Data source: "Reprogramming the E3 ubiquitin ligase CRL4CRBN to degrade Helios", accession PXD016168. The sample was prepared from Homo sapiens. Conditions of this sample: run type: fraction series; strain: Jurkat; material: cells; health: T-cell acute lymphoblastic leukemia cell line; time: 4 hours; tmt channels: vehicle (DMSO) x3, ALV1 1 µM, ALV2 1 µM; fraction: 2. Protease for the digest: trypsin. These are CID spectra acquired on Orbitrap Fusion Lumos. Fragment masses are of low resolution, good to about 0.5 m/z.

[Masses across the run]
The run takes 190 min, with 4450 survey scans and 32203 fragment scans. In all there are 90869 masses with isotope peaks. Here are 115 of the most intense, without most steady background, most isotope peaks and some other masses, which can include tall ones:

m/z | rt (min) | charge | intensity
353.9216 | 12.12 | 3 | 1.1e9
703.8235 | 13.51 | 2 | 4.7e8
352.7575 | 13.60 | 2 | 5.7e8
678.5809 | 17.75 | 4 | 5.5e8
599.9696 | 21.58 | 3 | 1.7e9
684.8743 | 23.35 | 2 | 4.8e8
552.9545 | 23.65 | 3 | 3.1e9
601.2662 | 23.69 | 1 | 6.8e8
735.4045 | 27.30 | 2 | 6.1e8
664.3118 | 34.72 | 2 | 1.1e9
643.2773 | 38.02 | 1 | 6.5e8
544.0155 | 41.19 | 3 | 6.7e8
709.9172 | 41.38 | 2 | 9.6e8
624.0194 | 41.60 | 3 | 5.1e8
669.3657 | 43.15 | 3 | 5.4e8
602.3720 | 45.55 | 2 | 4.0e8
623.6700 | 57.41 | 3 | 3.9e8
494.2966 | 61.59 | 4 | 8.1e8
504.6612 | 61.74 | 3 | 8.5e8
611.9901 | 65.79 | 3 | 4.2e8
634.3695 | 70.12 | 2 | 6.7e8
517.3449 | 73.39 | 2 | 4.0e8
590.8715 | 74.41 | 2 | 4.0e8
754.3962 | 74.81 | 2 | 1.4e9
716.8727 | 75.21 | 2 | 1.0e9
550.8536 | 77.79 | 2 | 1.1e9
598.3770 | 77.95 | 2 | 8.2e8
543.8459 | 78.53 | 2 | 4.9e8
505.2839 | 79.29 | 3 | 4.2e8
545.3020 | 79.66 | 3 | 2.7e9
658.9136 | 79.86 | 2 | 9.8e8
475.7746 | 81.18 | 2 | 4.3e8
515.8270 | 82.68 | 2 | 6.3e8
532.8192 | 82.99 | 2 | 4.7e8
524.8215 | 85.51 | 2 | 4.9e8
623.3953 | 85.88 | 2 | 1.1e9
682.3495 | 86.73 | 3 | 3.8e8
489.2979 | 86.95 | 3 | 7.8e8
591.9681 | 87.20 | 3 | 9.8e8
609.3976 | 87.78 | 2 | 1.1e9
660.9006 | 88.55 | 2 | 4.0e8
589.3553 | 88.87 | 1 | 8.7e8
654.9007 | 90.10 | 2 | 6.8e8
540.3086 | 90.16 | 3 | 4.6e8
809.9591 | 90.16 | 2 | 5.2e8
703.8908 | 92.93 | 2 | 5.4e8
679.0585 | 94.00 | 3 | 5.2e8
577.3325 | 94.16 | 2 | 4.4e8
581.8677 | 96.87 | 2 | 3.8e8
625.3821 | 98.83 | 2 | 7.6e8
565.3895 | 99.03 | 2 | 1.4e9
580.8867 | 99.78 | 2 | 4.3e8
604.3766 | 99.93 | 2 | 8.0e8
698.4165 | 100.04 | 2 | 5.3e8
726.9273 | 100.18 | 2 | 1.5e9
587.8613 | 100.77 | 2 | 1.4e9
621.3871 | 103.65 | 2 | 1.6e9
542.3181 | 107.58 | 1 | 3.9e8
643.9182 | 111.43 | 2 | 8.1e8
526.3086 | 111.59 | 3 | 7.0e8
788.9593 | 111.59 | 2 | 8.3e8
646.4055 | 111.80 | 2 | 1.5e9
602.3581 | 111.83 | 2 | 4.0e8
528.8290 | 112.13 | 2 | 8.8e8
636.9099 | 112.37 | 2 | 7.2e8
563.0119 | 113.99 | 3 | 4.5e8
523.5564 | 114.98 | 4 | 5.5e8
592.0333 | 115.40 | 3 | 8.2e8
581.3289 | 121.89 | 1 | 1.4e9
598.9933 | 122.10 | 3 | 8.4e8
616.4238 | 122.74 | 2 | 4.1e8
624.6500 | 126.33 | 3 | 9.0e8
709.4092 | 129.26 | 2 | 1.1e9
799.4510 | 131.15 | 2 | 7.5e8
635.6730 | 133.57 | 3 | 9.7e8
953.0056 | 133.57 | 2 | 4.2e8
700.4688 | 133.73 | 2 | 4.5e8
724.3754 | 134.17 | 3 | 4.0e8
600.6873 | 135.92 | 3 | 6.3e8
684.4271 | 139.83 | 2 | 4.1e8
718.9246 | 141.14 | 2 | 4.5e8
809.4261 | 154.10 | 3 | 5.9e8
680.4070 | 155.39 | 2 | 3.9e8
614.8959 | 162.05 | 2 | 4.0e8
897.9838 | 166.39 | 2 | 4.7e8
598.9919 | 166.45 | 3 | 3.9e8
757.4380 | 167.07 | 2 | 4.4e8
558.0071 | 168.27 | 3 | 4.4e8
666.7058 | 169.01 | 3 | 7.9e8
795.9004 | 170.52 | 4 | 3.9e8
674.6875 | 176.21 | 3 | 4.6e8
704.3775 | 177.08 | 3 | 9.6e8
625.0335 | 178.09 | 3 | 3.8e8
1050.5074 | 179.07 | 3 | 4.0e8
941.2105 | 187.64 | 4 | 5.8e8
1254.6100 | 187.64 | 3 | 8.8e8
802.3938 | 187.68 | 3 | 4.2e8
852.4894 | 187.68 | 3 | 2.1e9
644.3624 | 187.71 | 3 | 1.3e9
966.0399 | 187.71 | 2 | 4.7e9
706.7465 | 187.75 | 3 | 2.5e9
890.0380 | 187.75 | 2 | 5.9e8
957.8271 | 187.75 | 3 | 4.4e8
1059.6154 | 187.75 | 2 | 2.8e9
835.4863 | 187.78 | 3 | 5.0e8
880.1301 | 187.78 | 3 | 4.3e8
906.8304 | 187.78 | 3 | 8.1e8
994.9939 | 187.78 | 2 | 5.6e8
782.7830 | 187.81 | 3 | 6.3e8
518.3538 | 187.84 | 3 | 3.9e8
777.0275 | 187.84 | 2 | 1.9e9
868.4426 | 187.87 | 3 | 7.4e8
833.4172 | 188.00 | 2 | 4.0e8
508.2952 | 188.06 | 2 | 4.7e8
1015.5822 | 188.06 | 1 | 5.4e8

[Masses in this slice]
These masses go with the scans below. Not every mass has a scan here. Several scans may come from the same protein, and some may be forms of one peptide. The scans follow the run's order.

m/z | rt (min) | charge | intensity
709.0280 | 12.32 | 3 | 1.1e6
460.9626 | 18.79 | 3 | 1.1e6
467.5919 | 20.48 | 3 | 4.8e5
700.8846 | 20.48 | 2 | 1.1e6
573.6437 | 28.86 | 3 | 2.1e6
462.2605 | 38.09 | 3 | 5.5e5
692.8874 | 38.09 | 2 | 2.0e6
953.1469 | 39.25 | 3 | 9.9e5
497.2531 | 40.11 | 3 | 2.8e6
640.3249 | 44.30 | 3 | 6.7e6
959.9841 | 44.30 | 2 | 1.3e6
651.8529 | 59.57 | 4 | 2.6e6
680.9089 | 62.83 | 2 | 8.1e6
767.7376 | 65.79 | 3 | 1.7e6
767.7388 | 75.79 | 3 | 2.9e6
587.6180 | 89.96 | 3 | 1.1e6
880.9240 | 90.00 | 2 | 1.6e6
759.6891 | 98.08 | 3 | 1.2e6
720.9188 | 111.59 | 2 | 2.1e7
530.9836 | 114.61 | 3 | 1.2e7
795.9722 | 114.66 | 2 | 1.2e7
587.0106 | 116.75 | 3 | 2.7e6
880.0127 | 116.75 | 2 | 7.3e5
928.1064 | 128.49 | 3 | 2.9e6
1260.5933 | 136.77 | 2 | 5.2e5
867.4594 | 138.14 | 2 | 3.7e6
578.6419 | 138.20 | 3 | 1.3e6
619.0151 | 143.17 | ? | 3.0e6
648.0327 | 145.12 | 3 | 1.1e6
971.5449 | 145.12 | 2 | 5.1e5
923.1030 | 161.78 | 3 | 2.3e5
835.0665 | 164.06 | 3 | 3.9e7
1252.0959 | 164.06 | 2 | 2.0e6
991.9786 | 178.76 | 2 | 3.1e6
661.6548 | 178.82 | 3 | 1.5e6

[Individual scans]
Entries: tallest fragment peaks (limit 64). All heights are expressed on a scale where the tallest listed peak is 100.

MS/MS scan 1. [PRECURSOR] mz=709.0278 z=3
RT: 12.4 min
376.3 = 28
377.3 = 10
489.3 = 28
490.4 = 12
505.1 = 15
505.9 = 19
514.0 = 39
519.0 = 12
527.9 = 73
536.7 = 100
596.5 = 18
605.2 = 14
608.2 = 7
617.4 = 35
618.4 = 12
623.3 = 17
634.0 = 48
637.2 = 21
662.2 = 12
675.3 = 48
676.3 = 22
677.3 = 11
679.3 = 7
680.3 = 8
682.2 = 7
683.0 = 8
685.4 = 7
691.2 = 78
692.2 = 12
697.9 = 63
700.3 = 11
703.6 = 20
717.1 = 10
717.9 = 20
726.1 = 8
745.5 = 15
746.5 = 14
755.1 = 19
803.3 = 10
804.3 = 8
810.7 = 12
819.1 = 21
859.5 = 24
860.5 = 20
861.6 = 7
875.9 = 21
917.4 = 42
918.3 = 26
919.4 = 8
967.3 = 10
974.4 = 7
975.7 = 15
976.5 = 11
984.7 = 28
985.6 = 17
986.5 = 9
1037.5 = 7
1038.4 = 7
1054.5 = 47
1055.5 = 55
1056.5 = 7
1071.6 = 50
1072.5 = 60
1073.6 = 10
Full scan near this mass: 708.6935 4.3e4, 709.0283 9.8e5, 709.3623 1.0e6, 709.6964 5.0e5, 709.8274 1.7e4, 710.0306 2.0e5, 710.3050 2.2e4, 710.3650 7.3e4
Assignments:
- 376.3: y1+
- 377.3: y1+ isotope
- 489.3: y2+
- 490.4: y2+ isotope
- 527.9: b7++
- 536.7: y7++
- 617.4: y3+
- 618.4: y3+ isotope
- 634.0: b9++
- 675.3: b4+
- 676.3: b4+ isotope
- 691.2: b10++
- 726.1: y10++
- 745.5: y4+
- 755.1: b11++
- 803.3: b5+
- 819.1: b12++
- 859.5: y5+
- 917.4: b6+
- 918.3: b6+ isotope
- 974.4: y6+
- 1037.5: b7-NH3+
- 1054.5: b7+
- 1071.6: y7+
Candidate: [+229.1629]-ENSDQNHPDNQQLK[+229.1629]
Confidence: 0.99
Protein: Kinesin-like protein KIF15 (KIF15, Q9NS87)

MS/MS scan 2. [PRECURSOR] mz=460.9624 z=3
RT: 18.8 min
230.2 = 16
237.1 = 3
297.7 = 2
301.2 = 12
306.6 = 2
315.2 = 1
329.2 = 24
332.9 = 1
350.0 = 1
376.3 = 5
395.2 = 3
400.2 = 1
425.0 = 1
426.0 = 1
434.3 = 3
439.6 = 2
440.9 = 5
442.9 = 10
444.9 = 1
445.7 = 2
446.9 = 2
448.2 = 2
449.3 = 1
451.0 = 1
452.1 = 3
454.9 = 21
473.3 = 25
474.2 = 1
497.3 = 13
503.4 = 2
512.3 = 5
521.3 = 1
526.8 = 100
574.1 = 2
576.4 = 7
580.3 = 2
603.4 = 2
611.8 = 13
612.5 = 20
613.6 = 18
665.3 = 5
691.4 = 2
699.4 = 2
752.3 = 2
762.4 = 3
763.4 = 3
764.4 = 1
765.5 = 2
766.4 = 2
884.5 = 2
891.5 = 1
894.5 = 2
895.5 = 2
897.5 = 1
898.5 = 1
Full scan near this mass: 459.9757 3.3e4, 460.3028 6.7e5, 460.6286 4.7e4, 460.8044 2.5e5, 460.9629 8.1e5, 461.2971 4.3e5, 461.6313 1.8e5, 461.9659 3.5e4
Assignments:
- 237.1: y2++
- 301.2: a1+
- 329.2: b1+
- 376.3: y1+
- 442.9: y6++
- 454.9: b7++
- 473.3: y2+
- 474.2: y2+ isotope
- 497.3: b3+
- 503.4: b8++
- 526.8: y8++
- 576.4: b4-H2O+
- 612.5: y3-NH3+
- 665.3: b5+
- 699.4: y4-NH3+
- 884.5: y6+
Candidate: [+229.1629]-VPAPASRPK[+229.1629]
Confidence: 0.99
Protein: Rho guanine nucleotide exchange factor 1 (ARHGEF1, Q92888)

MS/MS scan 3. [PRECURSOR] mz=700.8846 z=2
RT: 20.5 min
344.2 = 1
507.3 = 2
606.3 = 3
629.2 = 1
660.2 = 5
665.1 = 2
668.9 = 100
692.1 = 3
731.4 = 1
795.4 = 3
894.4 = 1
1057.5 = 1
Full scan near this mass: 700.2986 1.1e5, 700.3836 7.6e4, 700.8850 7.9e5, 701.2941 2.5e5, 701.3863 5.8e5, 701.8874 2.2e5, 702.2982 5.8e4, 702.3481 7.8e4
Assignments:
- 344.2: b1+
- 507.3: b2+
- 606.3: b3+
- 692.1: parent-H2O++
- 795.4: y5+
- 894.4: y6+
Candidate: [+229.1629]-NYVGTNM[+15.9949]K[+229.1629]
Confidence: 0.90
Protein: Golgi-specific brefeldin A-resistance guanine nucleotide exchange factor 1 (GBF1, Q92538)

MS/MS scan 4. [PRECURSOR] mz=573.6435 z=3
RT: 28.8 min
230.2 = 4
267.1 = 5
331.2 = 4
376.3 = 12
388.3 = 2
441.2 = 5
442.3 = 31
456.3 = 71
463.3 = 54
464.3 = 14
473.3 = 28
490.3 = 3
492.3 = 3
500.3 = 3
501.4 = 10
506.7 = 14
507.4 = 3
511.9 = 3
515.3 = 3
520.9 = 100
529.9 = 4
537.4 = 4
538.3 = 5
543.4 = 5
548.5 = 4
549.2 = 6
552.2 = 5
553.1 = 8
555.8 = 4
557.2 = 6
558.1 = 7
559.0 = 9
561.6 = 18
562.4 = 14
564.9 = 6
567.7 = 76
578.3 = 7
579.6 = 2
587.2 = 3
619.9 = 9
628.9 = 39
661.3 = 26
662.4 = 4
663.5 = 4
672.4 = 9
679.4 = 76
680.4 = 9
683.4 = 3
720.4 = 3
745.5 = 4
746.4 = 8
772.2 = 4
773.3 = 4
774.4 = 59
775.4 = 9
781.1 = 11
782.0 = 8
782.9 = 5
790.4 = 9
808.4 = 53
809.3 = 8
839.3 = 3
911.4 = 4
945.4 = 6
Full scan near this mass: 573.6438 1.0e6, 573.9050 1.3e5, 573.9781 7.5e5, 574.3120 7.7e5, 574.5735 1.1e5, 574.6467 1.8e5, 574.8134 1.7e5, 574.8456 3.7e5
Assignments:
- 331.2: b1+
- 376.3: y1+
- 388.3: b2+
- 456.3: b6++
- 463.3: y2+
- 464.3: y2+ isotope
- 473.3: a3+ or y6++
- 501.4: b3+
- 520.9: b7++
- 529.9: y7++
- 567.7: parent-H2O+++
- 578.3: y3+
- 619.9: b9-H2O++
- 628.9: b9++
- 661.3: b4+
- 672.4: b10++
- 679.4: y4+
- 680.4: y4+ isotope
- 774.4: b5+
- 775.4: b5+ isotope
- 790.4: y5-H2O+
- 808.4: y5+
- 809.3: y5+ isotope
- 911.4: b6+
- 945.4: y6+
Candidate: [+229.1629]-TGIC[+57.0215]IHETDSK[+229.1629]
Confidence: 0.99
Protein: RING finger protein unkempt homolog (UNK, Q9C0B0)

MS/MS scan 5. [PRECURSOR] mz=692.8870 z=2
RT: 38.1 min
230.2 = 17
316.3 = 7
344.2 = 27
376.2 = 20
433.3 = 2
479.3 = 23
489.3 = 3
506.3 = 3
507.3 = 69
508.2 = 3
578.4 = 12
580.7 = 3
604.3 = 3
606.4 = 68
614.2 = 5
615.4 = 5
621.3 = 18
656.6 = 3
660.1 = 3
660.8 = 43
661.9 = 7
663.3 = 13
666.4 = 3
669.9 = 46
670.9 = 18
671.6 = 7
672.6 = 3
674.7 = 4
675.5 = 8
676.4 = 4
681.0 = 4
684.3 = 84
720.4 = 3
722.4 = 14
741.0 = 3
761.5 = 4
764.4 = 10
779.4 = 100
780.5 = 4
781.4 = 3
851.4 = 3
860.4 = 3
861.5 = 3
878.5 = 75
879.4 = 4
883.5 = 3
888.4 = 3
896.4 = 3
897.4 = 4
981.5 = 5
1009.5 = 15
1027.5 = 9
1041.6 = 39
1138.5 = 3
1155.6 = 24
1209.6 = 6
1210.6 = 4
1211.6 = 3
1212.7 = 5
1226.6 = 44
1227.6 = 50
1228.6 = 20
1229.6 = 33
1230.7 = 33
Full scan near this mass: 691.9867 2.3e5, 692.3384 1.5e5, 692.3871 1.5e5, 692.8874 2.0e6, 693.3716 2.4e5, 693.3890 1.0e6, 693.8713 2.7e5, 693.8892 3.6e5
Compared with scan 3, this peptide measures about 16.00 Da lighter. Shared peaks include scan 3's b1+ and b3+. Shifted by that mass: scan 3's y5+ to 779.4, y6+ to 878.5.
Assignments:
- 316.3: a1+
- 344.2: b1+
- 376.2: y1+
- 479.3: a2+
- 507.3: y2+ or b2+
- 578.4: a3+
- 604.3: y3-NH3+
- 606.4: b3+
- 621.3: y3+
- 663.3: b4+
- 684.3: parent-H2O++
- 722.4: y4+
- 761.5: y5-H2O+
- 764.4: b5+
- 779.4: y5+
- 780.5: y5+ isotope
- 878.5: y6+
- 879.4: y6+ isotope
- 981.5: a7+
- 1009.5: b7+
- 1041.6: y7+
Candidate: [+229.1629]-NYVGTNMK[+229.1629]
Confidence: 0.99
Protein: Golgi-specific brefeldin A-resistance guanine nucleotide exchange factor 1 (GBF1, Q92538)

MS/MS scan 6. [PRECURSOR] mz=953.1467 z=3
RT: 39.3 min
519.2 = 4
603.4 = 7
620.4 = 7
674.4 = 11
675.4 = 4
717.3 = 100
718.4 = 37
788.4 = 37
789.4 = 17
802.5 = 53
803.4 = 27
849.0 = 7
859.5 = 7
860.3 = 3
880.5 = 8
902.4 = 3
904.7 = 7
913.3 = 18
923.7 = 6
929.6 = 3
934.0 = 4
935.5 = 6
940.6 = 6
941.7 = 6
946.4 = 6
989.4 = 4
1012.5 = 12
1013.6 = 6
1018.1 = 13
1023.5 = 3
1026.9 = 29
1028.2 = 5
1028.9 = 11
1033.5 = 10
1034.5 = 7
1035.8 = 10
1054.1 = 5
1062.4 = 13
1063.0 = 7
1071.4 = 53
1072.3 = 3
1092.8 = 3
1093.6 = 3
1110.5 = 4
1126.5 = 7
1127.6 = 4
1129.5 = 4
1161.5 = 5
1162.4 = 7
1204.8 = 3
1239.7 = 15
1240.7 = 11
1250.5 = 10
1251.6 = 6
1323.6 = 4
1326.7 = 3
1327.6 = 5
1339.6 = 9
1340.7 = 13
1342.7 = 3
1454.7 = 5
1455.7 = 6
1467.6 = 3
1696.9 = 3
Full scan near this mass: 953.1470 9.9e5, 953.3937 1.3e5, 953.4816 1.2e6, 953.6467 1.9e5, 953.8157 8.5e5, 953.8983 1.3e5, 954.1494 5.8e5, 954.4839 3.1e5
Assignments:
- 519.2: y4+
- 603.4: b5+
- 620.4: y5+
- 674.4: b6+
- 675.4: b6+ isotope
- 717.3: y6+
- 718.4: y6+ isotope
- 788.4: y7+
- 789.4: y7+ isotope
- 802.5: b7+
- 803.4: b7+ isotope
- 849.0: b15++
- 859.5: y8+
- 860.3: y8+ isotope
- 913.3: b16++
- 923.7: y17++
- 946.4: y9+
- 1012.5: b9+
- 1013.6: b9+ isotope
- 1028.9: y19++
- 1033.5: y10+
- 1034.5: y10+ isotope
- 1035.8: b19++
- 1071.4: b20++
- 1092.8: y20++
- 1126.5: b10+
- 1127.6: b10+ isotope
- 1161.5: y11+
- 1239.7: b11+
- 1240.7: b11+ isotope
- 1326.7: b12+
- 1454.7: b13+
- 1696.9: b15+
Candidate: [+229.1629]-GGTSAAQPLNLSQNQQSSAAPTSQER
Confidence: 0.99
Protein: Homeodomain-interacting protein kinase 1 (HIPK1, Q86Z02)

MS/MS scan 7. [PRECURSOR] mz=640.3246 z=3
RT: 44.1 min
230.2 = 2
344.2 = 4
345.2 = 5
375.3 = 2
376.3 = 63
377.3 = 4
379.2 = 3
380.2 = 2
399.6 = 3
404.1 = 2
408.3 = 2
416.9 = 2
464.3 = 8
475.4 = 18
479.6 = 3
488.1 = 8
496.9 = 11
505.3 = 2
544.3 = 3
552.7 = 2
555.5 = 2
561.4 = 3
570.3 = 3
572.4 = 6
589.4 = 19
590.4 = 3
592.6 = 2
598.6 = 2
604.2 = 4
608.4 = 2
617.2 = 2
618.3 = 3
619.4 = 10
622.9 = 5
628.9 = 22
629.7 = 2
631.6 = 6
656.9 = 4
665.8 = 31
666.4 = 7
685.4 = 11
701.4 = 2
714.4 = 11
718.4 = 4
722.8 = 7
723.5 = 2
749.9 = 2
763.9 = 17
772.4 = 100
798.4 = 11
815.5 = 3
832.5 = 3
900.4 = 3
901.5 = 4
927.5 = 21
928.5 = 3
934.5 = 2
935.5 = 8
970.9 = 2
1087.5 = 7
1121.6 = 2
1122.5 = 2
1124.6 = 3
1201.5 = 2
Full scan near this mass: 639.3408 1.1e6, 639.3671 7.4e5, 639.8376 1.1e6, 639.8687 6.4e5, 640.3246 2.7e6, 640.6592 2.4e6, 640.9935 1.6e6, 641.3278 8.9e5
Assignments:
- 344.2: b1+
- 376.3: y1+
- 377.3: y1+ isotope
- 416.9: y5++
- 464.3: b6++
- 475.4: y2+
- 496.9: y6++
- 544.3: b7++
- 561.4: y7++
- 570.3: b3+
- 572.4: y3-NH3+
- 589.4: y3+
- 590.4: y3+ isotope
- 656.9: b9-H2O++
- 665.8: b9++
- 685.4: b4+
- 701.4: y4-NH3+
- 718.4: y4+
- 722.8: b10++
- 772.4: b11++
- 798.4: b5+
- 815.5: y5-NH3+
- 832.5: y5+
- 927.5: b6+
- 928.5: b6+ isotope
- 1087.5: b7+
- 1121.6: y7+
- 1201.5: b8+
Candidate: [+229.1629]-NPEDLEC[+57.0215]NENVK[+229.1629]
Confidence: 0.99
Protein: Histone-lysine N-methyltransferase SETD2 (SETD2, Q9BYW2)

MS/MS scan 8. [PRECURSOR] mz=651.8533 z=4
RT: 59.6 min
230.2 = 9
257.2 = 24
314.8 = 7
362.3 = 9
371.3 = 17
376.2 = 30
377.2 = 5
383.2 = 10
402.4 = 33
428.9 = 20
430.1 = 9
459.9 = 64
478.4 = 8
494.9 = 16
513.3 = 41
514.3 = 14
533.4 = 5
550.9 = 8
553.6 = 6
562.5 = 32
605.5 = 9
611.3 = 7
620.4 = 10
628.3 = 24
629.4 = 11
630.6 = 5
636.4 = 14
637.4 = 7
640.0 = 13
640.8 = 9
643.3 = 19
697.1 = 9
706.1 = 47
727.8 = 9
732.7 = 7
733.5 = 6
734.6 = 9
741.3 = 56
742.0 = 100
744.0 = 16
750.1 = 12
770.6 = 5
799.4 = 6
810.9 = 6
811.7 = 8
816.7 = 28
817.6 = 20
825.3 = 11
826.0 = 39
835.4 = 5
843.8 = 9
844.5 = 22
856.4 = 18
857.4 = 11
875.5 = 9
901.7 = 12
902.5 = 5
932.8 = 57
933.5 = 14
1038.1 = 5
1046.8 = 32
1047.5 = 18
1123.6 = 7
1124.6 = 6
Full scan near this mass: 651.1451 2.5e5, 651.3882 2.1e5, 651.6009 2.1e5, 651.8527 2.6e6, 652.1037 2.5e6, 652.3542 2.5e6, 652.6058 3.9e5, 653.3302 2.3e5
Assignments:
- 257.2: y2++
- 314.8: y3++
- 371.3: y4++
- 376.2: y1+
- 377.2: y1+ isotope
- 402.4: b3++
- 428.9: y5++
- 459.9: b4++
- 478.4: y6++
- 513.3: y2+
- 514.3: y2+ isotope
- 533.4: b5++
- 605.5: b7++
- 611.3: y3-NH3+
- 628.3: y3+
- 629.4: y3+ isotope
- 706.1: b9++
- 741.3: y4+ or b10++
- 742.0: y12++
- 744.0: b17+++
- 770.6: y13++
- 825.3: b12++
- 843.8: y14++
- 856.4: y5+
- 857.4: y5+ isotope
- 901.7: y15++
- 932.8: b14++
- 1046.8: b16++
- 1047.5: b5-H2O+
- 1123.6: y8+
- 1124.6: y8+ isotope
Candidate: [+229.1629]-K[+229.1629]TDDFGSSNAPAVDLDHK[+229.1629]
Confidence: 0.99
Protein: PHD finger protein 20 (PHF20, Q9BVI0)

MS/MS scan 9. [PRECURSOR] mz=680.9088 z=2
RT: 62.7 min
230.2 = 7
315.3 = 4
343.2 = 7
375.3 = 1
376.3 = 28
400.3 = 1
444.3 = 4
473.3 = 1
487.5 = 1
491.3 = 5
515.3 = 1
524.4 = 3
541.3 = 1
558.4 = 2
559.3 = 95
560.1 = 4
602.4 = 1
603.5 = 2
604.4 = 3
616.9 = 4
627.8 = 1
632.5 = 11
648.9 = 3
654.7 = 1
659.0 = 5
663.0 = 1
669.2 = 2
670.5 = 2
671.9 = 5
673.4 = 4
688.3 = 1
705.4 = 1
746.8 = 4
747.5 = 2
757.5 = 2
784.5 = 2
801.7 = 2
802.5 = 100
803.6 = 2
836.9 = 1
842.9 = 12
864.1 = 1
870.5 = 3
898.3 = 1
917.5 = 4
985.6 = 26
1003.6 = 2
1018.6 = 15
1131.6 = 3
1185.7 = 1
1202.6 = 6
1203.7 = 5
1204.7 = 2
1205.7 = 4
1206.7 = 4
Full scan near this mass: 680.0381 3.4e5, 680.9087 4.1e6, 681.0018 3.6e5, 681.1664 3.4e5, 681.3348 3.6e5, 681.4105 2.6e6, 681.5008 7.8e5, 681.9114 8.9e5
Assignments:
- 315.3: a1+
- 343.2: b1+
- 376.3: y1+
- 444.3: b2+
- 491.3: y2+
- 559.3: b3+
- 604.4: y3+
- 671.9: parent-H2O++
- 757.5: b5+
- 784.5: y5-H2O+
- 802.5: y5+
- 803.6: y5+ isotope
- 870.5: b6+
- 917.5: y6+
- 985.6: b7+
- 1018.6: y7+
Candidate: [+229.1629]-ITDPTIDK[+229.1629]
Confidence: 0.99
Protein: Lysine-specific histone demethylase 2 (KDM1B, Q8NB78)

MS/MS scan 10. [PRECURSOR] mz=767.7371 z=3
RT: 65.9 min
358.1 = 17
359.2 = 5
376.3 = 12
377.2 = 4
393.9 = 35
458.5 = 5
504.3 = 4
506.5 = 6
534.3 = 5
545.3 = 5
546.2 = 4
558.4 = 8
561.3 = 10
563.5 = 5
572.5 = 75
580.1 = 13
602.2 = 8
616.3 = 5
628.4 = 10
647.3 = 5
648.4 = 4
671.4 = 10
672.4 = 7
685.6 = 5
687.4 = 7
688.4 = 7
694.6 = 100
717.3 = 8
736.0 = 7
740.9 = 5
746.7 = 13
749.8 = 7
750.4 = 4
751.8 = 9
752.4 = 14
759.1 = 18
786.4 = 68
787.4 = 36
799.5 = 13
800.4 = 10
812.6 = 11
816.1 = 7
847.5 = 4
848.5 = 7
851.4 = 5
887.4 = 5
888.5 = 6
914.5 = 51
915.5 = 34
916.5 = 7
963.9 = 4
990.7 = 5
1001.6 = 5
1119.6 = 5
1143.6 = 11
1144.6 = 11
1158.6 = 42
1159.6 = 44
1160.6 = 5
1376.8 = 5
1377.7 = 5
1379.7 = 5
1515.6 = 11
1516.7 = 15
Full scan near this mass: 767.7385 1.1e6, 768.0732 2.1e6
Assignments:
- 358.1: b1+
- 359.2: b1+ isotope
- 376.3: y1+
- 377.2: y1+ isotope
- 393.9: y5++
- 504.3: y2+
- 558.4: b3+
- 561.3: y3+
- 572.5: y8++
- 580.1: b8++
- 628.4: b9++
- 671.4: b4+
- 694.6: y10++
- 751.8: y11++
- 786.4: y5+
- 787.4: y5+ isotope
- 799.5: b5+
- 816.1: y12++
- 914.5: b6+
- 915.5: y6+
- 916.5: y6+ isotope
- 1143.6: y8+
- 1158.6: b8+
- 1515.6: b11+
Candidate: [+229.1629]-QTVIQDPM[+15.9949]PMEPQGQK[+229.1629]
Confidence: 0.98
Protein: Golgi-specific brefeldin A-resistance guanine nucleotide exchange factor 1 (GBF1, Q92538)

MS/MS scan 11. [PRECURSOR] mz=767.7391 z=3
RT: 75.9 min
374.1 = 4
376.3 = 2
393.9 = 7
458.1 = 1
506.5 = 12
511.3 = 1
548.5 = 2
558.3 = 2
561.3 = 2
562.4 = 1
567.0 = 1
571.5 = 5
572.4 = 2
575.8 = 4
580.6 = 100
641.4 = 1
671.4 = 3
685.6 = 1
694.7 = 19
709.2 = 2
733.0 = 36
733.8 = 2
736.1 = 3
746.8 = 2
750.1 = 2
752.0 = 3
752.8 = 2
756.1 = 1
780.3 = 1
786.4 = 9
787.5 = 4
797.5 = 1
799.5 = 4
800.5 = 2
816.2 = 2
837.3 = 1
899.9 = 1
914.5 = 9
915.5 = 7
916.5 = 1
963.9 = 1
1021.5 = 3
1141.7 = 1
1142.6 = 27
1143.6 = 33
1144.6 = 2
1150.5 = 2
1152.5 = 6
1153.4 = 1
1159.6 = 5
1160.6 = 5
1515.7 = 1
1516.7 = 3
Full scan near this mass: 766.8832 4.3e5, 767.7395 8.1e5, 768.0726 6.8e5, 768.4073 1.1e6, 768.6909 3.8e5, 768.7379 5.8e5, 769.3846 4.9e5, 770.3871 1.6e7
Same precursor as scan 10, but 10 min later. A modification may sit on another residue here, which would move the fragments between the two sites. The peaks in common include that scan's b6+, b11+, y1+, y3+, y5+, y5++, y10++ and y11++.
Assignments:
- 376.3: y1+
- 393.9: y5++
- 506.5: b7++
- 558.3: b3+
- 561.3: y3+
- 562.4: y3+ isotope
- 580.6: y8++
- 671.4: b4+
- 694.7: y10++
- 752.0: y11++
- 786.4: y5+
- 787.5: y5+ isotope
- 799.5: b5+
- 800.5: b5+ isotope
- 914.5: b6+
- 1142.6: b8+
- 1159.6: y8+
- 1515.7: b11+
Candidate: [+229.1629]-QTVIQDPMPM[+15.9949]EPQGQK[+229.1629]
Confidence: 0.95
Protein: Golgi-specific brefeldin A-resistance guanine nucleotide exchange factor 1 (GBF1, Q92538)

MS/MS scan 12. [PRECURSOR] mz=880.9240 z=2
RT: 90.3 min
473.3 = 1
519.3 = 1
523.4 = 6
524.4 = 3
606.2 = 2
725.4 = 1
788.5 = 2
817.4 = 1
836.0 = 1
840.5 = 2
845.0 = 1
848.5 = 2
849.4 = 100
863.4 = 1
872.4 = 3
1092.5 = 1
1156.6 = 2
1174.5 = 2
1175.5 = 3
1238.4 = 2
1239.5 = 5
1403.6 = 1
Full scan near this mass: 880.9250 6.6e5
Assignments:
- 519.3: b2+
- 523.4: y2+
- 606.2: b3+
- 725.4: y4+
- 1238.4: b8+
Candidate: [+229.1629]-EC[+57.0215]SPWM[+15.9949]SDFK[+229.1629]
Confidence: 0.90
Protein: DNA-dependent protein kinase catalytic subunit (PRKDC, P78527)

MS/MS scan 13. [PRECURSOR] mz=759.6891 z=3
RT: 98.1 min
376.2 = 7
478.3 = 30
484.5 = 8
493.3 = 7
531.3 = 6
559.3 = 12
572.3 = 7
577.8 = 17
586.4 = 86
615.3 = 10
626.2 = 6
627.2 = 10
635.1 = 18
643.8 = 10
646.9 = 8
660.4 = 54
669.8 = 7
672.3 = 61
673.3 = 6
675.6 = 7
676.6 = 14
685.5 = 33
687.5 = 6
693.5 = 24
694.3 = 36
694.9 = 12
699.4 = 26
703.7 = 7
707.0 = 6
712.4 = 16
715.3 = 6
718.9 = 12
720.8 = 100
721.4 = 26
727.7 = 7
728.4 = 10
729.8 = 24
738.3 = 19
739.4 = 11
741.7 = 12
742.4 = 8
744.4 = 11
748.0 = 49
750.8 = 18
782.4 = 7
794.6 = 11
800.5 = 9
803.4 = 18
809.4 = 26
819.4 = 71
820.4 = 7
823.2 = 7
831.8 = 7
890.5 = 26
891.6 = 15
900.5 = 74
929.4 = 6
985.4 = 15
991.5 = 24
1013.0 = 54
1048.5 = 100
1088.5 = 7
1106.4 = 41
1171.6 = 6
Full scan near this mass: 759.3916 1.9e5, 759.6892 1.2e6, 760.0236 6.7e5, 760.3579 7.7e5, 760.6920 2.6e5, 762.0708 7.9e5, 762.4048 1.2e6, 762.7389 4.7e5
Assignments:
- 478.3: y4+
- 531.3: a3+
- 559.3: b3+
- 586.4: b8++
- 615.3: y5+
- 643.8: b9++
- 646.9: y11++
- 660.4: b4+
- 672.3: y6+
- 673.3: y6+ isotope
- 685.5: b10-H2O++
- 694.3: b10++
- 703.7: y12++
- 720.8: b11-H2O++
- 729.8: b11++
- 794.6: b12-H2O++
- 800.5: y14-H2O++
- 803.4: b12++
- 809.4: y14++
- 819.4: y7+
- 820.4: y7+ isotope
- 831.8: b13++
- 890.5: y8+
- 891.6: y8+ isotope
- 900.5: b14++
- 985.4: b7+
- 991.5: y9+
- 1013.0: b16++
- 1048.5: b17++
- 1088.5: y10-H2O+
- 1106.4: y10+
- 1171.6: b8+
Candidate: [+229.1629]-NTNTPNNWDTAFGHPQAY
Confidence: 0.99
Protein: Sorting nexin-9 (SNX9, Q9Y5X1)

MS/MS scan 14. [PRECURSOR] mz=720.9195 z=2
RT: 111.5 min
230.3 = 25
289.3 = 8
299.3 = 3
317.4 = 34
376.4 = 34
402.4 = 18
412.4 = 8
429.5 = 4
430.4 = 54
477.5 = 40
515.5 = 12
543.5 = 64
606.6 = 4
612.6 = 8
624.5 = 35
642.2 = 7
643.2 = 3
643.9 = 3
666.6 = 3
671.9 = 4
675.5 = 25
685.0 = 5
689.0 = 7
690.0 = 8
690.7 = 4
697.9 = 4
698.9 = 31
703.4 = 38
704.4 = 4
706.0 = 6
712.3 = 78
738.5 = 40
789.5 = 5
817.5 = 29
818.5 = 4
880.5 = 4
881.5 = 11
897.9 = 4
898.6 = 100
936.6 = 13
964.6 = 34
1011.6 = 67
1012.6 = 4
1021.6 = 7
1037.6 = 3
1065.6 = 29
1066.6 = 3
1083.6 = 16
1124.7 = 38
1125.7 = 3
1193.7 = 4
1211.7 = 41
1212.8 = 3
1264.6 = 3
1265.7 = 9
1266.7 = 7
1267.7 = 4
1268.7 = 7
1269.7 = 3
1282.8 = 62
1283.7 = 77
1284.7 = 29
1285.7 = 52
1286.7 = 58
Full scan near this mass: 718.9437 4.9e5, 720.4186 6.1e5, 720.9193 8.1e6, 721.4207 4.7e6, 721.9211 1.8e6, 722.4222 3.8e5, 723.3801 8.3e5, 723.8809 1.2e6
Assignments:
- 289.3: a1+
- 317.4: b1+
- 376.4: y1+
- 402.4: a2+
- 412.4: b2-H2O+
- 430.4: b2+
- 477.5: y2+
- 515.5: a3+
- 543.5: b3+
- 606.6: y3-H2O+
- 624.5: y3+
- 675.5: a4+
- 703.4: b4+
- 704.4: b4+ isotope
- 712.3: parent-H2O++
- 738.5: y4+
- 789.5: a5+
- 817.5: b5+
- 818.5: b5+ isotope
- 880.5: y5-H2O+
- 881.5: y5-NH3+
- 898.6: y5+
- 936.6: a6+
- 964.6: b6+
- 1011.6: y6+
- 1012.6: y6+ isotope
- 1037.6: a7+
- 1065.6: b7+
- 1066.6: b7+ isotope
- 1124.7: y7+
- 1125.7: y7+ isotope
Candidate: [+229.1629]-SLLC[+57.0215]NFTK[+229.1629]
Confidence: 0.99
Protein: DNA-dependent protein kinase catalytic subunit (PRKDC, P78527)

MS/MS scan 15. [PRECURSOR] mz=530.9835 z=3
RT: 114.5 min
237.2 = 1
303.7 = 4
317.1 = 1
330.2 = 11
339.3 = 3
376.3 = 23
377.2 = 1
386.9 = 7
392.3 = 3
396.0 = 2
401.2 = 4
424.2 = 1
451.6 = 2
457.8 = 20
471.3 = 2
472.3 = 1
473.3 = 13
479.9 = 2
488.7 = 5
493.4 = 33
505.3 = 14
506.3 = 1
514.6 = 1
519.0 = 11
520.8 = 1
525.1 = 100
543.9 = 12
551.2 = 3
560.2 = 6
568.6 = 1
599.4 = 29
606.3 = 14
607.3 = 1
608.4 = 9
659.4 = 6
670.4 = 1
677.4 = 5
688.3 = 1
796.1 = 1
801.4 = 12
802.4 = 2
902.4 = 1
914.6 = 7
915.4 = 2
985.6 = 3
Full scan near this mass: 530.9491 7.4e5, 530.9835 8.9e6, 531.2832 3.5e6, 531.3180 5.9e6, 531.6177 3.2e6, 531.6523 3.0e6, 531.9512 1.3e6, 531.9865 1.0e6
Assignments:
- 303.7: y3++
- 339.3: y4++
- 376.3: y1+
- 377.2: y1+ isotope
- 386.9: y5-H2O++
- 392.3: b5-H2O++
- 401.2: b5++
- 457.8: b6++
- 493.4: b7++
- 505.3: y2+
- 506.3: y2+ isotope
- 525.1: parent-H2O+++
- 543.9: b8++
- 599.4: b9-H2O++
- 606.3: y3+
- 607.3: y3+ isotope
- 608.4: b9++
- 659.4: y4-H2O+
- 677.4: y4+
- 801.4: b5+
- 802.4: b5+ isotope
- 914.6: b6+
- 915.4: b6+ isotope
- 985.6: b7+
Candidate: [+229.1629]-LEESLLATEK[+229.1629]
Confidence: 0.99
Protein: Kinesin-like protein KIF15 (KIF15, Q9NS87)

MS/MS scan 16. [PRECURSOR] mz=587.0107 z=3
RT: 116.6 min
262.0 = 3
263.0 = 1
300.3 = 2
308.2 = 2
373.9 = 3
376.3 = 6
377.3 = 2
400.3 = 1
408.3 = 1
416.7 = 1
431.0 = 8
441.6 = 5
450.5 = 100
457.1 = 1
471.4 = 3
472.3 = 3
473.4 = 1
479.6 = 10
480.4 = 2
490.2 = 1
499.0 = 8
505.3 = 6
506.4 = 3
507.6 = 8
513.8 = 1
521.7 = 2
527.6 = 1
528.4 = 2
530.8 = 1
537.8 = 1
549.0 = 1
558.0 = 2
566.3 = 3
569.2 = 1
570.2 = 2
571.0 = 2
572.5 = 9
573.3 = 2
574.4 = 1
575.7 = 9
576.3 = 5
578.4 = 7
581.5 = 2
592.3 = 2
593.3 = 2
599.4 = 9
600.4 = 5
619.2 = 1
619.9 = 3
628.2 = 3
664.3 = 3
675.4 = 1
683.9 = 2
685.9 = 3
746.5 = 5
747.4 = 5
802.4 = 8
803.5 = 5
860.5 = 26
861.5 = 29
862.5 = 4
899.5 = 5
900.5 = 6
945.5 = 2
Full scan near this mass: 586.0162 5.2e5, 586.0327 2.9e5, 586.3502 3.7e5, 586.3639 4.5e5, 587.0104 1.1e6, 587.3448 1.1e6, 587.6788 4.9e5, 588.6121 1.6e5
Assignments:
- 376.3: y1+
- 377.3: y1+ isotope
- 431.0: b6++
- 450.5: y6++
- 471.4: b3+
- 479.6: b7++
- 505.3: y2+
- 507.6: y7++
- 575.7: b9-H2O++ or b9-NH3++
- 599.4: b4+
- 746.5: b5+
- 802.4: y5+
- 803.5: y5+ isotope
- 860.5: b6+
- 899.5: y6+
Candidate: [+229.1629]-GAIQFNPPLSEK[+229.1629]
Confidence: 0.99
Protein: Lysine-specific histone demethylase 2 (KDM1B, Q8NB78)

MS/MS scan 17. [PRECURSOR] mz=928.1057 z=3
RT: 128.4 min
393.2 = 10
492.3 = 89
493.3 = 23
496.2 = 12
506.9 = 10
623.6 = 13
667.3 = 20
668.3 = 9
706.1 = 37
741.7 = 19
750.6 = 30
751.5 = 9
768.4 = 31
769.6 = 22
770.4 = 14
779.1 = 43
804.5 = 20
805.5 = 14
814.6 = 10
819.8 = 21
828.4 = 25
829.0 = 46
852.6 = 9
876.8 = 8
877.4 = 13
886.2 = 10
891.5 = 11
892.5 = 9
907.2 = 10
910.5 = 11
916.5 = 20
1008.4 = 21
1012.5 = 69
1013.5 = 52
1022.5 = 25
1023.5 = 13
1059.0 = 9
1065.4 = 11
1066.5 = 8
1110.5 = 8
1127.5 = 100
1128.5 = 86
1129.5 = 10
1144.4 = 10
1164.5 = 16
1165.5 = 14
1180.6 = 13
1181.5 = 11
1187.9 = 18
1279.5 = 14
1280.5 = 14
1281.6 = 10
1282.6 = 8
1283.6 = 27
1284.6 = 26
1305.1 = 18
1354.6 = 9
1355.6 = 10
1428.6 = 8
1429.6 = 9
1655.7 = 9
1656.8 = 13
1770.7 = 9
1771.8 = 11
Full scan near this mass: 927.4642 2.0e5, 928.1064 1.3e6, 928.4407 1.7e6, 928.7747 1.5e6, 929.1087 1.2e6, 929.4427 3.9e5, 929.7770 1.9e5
Assignments:
- 393.2: b1+
- 492.3: b2+
- 493.3: b2+ isotope
- 496.2: y4+
- 506.9: y9++
- 667.3: y6+
- 668.3: y6+ isotope
- 706.1: b12-H2O++
- 750.6: b13++
- 768.4: y7+
- 779.1: b14++
- 804.5: b6+
- 805.5: b6+ isotope
- 828.4: b15++
- 852.6: y16++
- 886.2: b16++
- 891.5: b7+
- 1012.5: y9+
- 1013.5: y9+ isotope
- 1022.5: b8+
- 1023.5: b8+ isotope
- 1110.5: y10-NH3+
- 1127.5: y10+
- 1128.5: y10+ isotope
- 1180.6: b10+
- 1181.5: b10+ isotope
- 1283.6: y12+
- 1284.6: y12+ isotope
- 1354.6: y13+
- 1355.6: y13+ isotope
- 1428.6: b12+
- 1429.6: b12+ isotope
- 1655.7: b15+
- 1770.7: b16+
- 1771.8: b16+ isotope
Candidate: [+229.1629]-YVPGSASMGTTM[+15.9949]AGVDPFTGNSAYR
Confidence: 0.95
Protein: Phospholipase A-2-activating protein (PLAA, Q9Y263)

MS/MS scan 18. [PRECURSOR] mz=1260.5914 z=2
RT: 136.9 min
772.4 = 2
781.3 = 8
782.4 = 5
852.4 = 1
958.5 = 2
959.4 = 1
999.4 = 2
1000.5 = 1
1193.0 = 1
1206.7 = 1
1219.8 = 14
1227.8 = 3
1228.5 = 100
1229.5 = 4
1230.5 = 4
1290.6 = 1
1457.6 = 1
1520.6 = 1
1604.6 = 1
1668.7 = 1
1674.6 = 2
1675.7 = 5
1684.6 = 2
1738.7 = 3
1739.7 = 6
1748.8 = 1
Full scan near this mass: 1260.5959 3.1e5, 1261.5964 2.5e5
Assignments:
- 772.4: y6+
- 781.3: b4+
- 782.4: b4+ isotope
- 852.4: b5+
- 958.5: y8+
- 959.4: y8+ isotope
- 999.4: b6+
- 1000.5: b6+ isotope
- 1229.5: b8+
- 1230.5: b8+ isotope
- 1738.7: y15+
Candidate: [+229.1629]-LC[+57.0215]YDAFTENM[+15.9949]AGENQLLER selected as M+1
Confidence: 0.90
Protein: DNA-dependent protein kinase catalytic subunit (PRKDC, P78527)

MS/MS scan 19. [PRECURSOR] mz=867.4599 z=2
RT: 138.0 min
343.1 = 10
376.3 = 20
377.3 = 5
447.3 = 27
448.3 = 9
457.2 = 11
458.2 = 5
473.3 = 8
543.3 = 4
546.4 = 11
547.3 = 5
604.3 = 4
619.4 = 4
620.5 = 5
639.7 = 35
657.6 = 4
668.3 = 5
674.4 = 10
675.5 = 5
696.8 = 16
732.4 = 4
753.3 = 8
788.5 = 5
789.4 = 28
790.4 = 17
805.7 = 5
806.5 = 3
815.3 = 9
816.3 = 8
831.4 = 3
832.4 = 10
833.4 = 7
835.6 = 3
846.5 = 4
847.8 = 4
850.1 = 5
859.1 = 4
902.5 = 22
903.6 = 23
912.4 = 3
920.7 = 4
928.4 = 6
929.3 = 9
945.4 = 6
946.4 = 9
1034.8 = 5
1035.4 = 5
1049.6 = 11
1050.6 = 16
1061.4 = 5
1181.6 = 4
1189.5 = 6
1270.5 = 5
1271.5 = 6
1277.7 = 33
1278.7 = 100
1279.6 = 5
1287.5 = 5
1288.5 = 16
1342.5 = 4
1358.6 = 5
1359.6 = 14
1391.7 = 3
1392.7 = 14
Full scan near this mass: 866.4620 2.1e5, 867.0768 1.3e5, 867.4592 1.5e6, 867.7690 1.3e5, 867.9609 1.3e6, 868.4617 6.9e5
Assignments:
- 343.1: b3+
- 376.3: y1+
- 377.3: y1+ isotope
- 447.3: y2+
- 448.3: y2+ isotope
- 457.2: b4+
- 546.4: y3+
- 547.3: y3+ isotope
- 639.7: y9++
- 668.3: b6-NH3+
- 674.4: y4+
- 675.5: y4+ isotope
- 789.4: y5+
- 790.4: y5+ isotope
- 815.3: b7-NH3+
- 832.4: b7+
- 833.4: b7+ isotope
- 902.5: y6+
- 928.4: b8-NH3+
- 945.4: b8+
- 1049.6: y7+
- 1270.5: b11-NH3+
- 1277.7: y9+
- 1287.5: b11+
- 1358.6: b12+
- 1391.7: y10+
Candidate: NDLNPMFLDQVAK[+229.1629]
Confidence: 0.99
Protein: Phospholipase A-2-activating protein (PLAA, Q9Y263)

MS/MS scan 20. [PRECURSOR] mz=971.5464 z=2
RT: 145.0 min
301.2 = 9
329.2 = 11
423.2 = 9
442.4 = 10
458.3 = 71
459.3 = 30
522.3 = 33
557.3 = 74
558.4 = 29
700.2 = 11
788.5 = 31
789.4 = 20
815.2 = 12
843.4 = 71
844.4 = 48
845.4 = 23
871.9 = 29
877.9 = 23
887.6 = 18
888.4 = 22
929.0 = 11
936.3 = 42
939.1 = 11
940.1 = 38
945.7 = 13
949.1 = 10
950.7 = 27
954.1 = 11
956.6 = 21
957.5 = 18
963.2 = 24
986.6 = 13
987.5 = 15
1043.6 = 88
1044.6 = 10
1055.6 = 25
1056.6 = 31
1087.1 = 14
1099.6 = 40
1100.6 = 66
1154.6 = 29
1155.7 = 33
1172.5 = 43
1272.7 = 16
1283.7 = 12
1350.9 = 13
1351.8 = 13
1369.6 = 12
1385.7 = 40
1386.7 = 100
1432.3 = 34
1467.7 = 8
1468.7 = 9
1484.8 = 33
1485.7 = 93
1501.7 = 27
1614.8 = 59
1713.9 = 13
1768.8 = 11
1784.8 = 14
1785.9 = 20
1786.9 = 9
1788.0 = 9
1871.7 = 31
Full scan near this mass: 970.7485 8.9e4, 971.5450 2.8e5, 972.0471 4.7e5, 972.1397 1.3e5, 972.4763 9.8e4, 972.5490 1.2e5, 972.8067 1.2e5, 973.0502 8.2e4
Assignments:
- 301.2: a1+
- 329.2: b1+
- 442.4: b2+
- 458.3: y4+
- 459.3: y4+ isotope
- 557.3: b3+
- 558.4: b3+ isotope
- 788.5: y8+
- 789.4: y8+ isotope
- 843.4: b6+
- 844.4: b6+ isotope
- 887.6: y9+
- 956.6: b7+
- 986.6: y10+
- 1055.6: b8+
- 1099.6: y11+
- 1154.6: b9+
- 1369.6: b12+
- 1385.7: y14+
- 1467.7: b13-NH3+
- 1468.7: b13-NH3+ isotope
- 1484.8: b13+
Candidate: [+229.1629]-VLDNGDIVVGASDGIIR
Confidence: 0.99
Protein: Phospholipase A-2-activating protein (PLAA, Q9Y263)

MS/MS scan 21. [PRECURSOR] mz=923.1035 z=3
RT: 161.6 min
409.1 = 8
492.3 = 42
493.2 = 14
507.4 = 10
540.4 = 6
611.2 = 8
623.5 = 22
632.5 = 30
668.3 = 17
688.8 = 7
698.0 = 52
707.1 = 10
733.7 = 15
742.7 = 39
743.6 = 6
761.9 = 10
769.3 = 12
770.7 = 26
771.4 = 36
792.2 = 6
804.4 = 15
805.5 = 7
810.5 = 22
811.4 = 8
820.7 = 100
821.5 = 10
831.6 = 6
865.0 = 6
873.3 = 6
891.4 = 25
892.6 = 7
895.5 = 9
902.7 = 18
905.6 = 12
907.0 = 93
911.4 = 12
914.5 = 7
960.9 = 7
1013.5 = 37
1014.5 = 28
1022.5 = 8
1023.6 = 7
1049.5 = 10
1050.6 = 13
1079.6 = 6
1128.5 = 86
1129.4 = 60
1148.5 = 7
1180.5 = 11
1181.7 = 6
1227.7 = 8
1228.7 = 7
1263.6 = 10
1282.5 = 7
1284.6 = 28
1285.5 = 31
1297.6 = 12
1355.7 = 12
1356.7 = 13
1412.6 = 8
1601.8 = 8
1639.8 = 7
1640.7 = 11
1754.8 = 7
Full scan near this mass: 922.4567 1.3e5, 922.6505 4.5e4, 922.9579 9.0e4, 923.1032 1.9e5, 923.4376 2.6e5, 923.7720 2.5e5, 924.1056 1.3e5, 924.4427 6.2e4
Against scan 17, the neutral mass is about 15.01 Da lighter. Shared peaks include scan 17's b2+, b6+, b7+, b8+ and y9++. Moved by the same mass, divided by the ion's charge: that scan's b13++ to 742.7, b14++ to 771.4, b15++ to 820.7.
Assignments:
- 409.1: y3+
- 492.3: b2+
- 493.2: b2+ isotope
- 507.4: y9++
- 540.4: b9++
- 611.2: y5+
- 668.3: y6+
- 698.0: b12-H2O++
- 707.1: b12++
- 742.7: b13++
- 761.9: b14-H2O++
- 769.3: y7+
- 771.4: b14++
- 804.4: b6+
- 805.5: b6+ isotope
- 820.7: b15++
- 891.4: b7+
- 892.6: b7+ isotope
- 1013.5: y9+
- 1014.5: y9+ isotope
- 1022.5: b8+
- 1050.6: b19++
- 1079.6: b9+
- 1128.5: y10+
- 1129.4: y10+ isotope
- 1180.5: b10+ or b22++
- 1227.7: y11+
- 1228.7: y11+ isotope
- 1263.6: b11-H2O+
- 1284.6: y12+
- 1355.7: y13+
- 1356.7: y13+ isotope
- 1412.6: b12+
- 1639.8: b15+
- 1754.8: b16+
Candidate: [+229.1629]-YVPGSASMGTTMAGVDPFTGN[+0.9840]SAYR
Confidence: 0.90
Protein: Phospholipase A-2-activating protein (PLAA, Q9Y263)

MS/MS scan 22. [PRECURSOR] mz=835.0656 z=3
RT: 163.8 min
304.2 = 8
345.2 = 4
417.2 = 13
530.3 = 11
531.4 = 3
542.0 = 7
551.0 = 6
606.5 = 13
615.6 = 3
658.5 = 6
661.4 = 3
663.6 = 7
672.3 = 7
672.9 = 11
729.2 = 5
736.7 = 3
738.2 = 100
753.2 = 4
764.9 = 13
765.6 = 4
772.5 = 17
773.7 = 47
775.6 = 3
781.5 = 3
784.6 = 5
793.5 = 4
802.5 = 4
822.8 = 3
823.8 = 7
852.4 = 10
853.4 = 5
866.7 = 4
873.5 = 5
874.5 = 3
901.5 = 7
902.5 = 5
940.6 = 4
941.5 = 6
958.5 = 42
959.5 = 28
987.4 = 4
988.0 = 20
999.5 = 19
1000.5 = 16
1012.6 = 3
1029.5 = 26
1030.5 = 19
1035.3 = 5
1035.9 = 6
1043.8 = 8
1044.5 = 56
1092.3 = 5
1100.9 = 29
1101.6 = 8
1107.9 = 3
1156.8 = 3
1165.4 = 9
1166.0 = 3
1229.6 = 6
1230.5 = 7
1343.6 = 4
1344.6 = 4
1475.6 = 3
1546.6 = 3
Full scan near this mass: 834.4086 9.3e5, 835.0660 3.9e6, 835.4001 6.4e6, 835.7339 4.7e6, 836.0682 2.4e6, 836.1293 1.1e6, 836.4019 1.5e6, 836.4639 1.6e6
Assignments:
- 304.2: y2+
- 417.2: y3+
- 530.3: y4+
- 531.4: y4+ isotope
- 658.5: y5+
- 672.3: b9++
- 738.2: b10++
- 772.5: y6+
- 773.7: b11++
- 781.5: b4+
- 852.4: b5+
- 853.4: b5+ isotope
- 901.5: y7+
- 902.5: y7+ isotope
- 940.6: y8-H2O+
- 941.5: y8-NH3+
- 958.5: y8+
- 959.5: y8+ isotope
- 987.4: b15++
- 999.5: b6+
- 1012.6: y9-NH3+
- 1029.5: y9+
- 1030.5: y9+ isotope
- 1100.9: b17++
- 1165.4: b18++
- 1229.6: b8+
- 1343.6: b9+
- 1344.6: b9+ isotope
Candidate: [+229.1629]-LC[+57.0215]YDAFTENMAGENQLLER
Confidence: 0.99
Protein: DNA-dependent protein kinase catalytic subunit (PRKDC, P78527)

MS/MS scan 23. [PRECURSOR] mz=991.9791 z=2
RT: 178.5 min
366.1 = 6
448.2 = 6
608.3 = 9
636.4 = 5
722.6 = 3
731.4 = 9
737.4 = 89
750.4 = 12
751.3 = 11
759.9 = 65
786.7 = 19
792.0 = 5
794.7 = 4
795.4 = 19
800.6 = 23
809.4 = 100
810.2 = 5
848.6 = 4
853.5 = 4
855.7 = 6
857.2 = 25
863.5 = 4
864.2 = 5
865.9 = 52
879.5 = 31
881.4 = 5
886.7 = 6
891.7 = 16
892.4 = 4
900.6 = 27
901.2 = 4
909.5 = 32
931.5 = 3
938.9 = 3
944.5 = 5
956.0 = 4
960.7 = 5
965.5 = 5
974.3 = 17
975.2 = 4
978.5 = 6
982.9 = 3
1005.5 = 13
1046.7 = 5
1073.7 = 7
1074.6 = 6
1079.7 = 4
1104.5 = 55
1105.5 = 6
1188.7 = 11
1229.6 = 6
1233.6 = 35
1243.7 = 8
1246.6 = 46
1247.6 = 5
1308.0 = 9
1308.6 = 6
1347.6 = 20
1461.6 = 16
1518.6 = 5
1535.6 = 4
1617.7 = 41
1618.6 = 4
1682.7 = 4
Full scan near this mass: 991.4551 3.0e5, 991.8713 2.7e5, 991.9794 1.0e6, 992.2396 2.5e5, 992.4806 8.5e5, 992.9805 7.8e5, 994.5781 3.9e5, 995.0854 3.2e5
Assignments:
- 366.1: y3+
- 448.2: b2+
- 608.3: b3+
- 636.4: y6+
- 737.4: b4+
- 750.4: y7+
- 863.5: a6+
- 879.5: y8+
- 978.5: y9+
- 982.9: parent-H2O++
- 1005.5: b7+
- 1104.5: b8+
- 1105.5: b8+ isotope
- 1229.6: y12-NH3+
- 1233.6: b9+
- 1246.6: y12+
- 1247.6: y12+ isotope
- 1347.6: b10+
- 1461.6: b11+
- 1535.6: y14+
- 1617.7: b13+
- 1618.6: b13+ isotope
- 1682.7: y15+
Candidate: [+229.1629]-AFC[+57.0215]EPGNVENNGVLSF
Confidence: 0.99
Protein: Tyrosine--tRNA ligase, cytoplasmic (YARS1, P54577)

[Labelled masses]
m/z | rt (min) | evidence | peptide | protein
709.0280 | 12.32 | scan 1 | [+229.1629]-ENSDQNHPDNQQLK[+229.1629] | KIF15
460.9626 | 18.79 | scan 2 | [+229.1629]-VPAPASRPK[+229.1629] | ARHGEF1
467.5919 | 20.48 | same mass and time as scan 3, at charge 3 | [+229.1629]-NYVGTNM[+15.9949]K[+229.1629] | GBF1
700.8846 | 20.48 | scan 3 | [+229.1629]-NYVGTNM[+15.9949]K[+229.1629] | GBF1
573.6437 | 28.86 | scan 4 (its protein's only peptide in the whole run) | [+229.1629]-TGIC[+57.0215]IHETDSK[+229.1629] | UNK (rests on one peptide)
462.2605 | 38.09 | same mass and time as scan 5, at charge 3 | [+229.1629]-NYVGTNMK[+229.1629] | GBF1
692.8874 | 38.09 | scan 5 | [+229.1629]-NYVGTNMK[+229.1629] | GBF1
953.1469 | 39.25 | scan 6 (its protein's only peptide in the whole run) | [+229.1629]-GGTSAAQPLNLSQNQQSSAAPTSQER | HIPK1 (rests on one peptide)
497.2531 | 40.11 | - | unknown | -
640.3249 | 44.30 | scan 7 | [+229.1629]-NPEDLEC[+57.0215]NENVK[+229.1629] | SETD2
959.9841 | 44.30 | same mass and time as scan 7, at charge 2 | [+229.1629]-NPEDLEC[+57.0215]NENVK[+229.1629] | SETD2
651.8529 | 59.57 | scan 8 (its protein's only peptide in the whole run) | [+229.1629]-K[+229.1629]TDDFGSSNAPAVDLDHK[+229.1629] | PHF20 (rests on one peptide)
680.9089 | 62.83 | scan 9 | [+229.1629]-ITDPTIDK[+229.1629] | KDM1B
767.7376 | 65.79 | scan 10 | [+229.1629]-QTVIQDPM[+15.9949]PMEPQGQK[+229.1629] | GBF1
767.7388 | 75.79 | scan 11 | [+229.1629]-QTVIQDPMPM[+15.9949]EPQGQK[+229.1629] | GBF1
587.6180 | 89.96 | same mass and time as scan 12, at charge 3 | [+229.1629]-EC[+57.0215]SPWM[+15.9949]SDFK[+229.1629] | PRKDC
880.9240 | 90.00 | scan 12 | [+229.1629]-EC[+57.0215]SPWM[+15.9949]SDFK[+229.1629] | PRKDC
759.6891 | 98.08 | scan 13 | [+229.1629]-NTNTPNNWDTAFGHPQAY | SNX9
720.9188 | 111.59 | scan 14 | [+229.1629]-SLLC[+57.0215]NFTK[+229.1629] | PRKDC
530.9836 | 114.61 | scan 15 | [+229.1629]-LEESLLATEK[+229.1629] | KIF15
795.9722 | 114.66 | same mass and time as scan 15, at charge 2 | [+229.1629]-LEESLLATEK[+229.1629] | KIF15
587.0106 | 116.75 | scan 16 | [+229.1629]-GAIQFNPPLSEK[+229.1629] | KDM1B
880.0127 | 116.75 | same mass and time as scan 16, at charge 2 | [+229.1629]-GAIQFNPPLSEK[+229.1629] | KDM1B
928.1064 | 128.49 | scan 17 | [+229.1629]-YVPGSASMGTTM[+15.9949]AGVDPFTGNSAYR | PLAA
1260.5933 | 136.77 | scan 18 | [+229.1629]-LC[+57.0215]YDAFTENM[+15.9949]AGENQLLER selected as M+1 | PRKDC
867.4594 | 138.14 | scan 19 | NDLNPMFLDQVAK[+229.1629] | PLAA
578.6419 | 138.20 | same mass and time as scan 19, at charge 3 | NDLNPMFLDQVAK[+229.1629] | PLAA
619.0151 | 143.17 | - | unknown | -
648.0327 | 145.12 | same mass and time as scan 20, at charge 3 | [+229.1629]-VLDNGDIVVGASDGIIR | PLAA
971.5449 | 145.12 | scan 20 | [+229.1629]-VLDNGDIVVGASDGIIR | PLAA
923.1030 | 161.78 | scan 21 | [+229.1629]-YVPGSASMGTTMAGVDPFTGN[+0.9840]SAYR | PLAA
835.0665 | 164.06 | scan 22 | [+229.1629]-LC[+57.0215]YDAFTENMAGENQLLER | PRKDC
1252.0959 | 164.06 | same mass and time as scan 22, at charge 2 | [+229.1629]-LC[+57.0215]YDAFTENMAGENQLLER | PRKDC
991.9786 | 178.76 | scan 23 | [+229.1629]-AFC[+57.0215]EPGNVENNGVLSF | YARS1
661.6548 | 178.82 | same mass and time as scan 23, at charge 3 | [+229.1629]-AFC[+57.0215]EPGNVENNGVLSF | YARS1

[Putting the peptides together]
- Scans 1 and 15: 2 peptides of Kinesin-like protein KIF15 (KIF15, Q9NS87). These scans cover residues 959-968 and 1230-1243 of its 1388 residues.
- Scans 3, 5, 10 and 11: 2 peptides of Golgi-specific brefeldin A-resistance guanine nucleotide exchange factor 1 (GBF1, Q92538). These scans cover residues 205-212 and 1720-1735 of its 1860 residues.
- Scans 9 and 16: 2 peptides of Lysine-specific histone demethylase 2 (KDM1B, Q8NB78). These scans cover residues 474-481 and 635-646 of its 822 residues.
- Scans 12, 14, 18 and 22: 3 peptides of DNA-dependent protein kinase catalytic subunit (PRKDC, P78527). These scans cover residues 229-236, 1918-1936 and 3682-3691 of its 4128 residues.
- Scans 17, 19, 20 and 21: 3 peptides of Phospholipase A-2-activating protein (PLAA, Q9Y263). These scans cover residues 279-295, 437-449 and 500-524 of its 795 residues.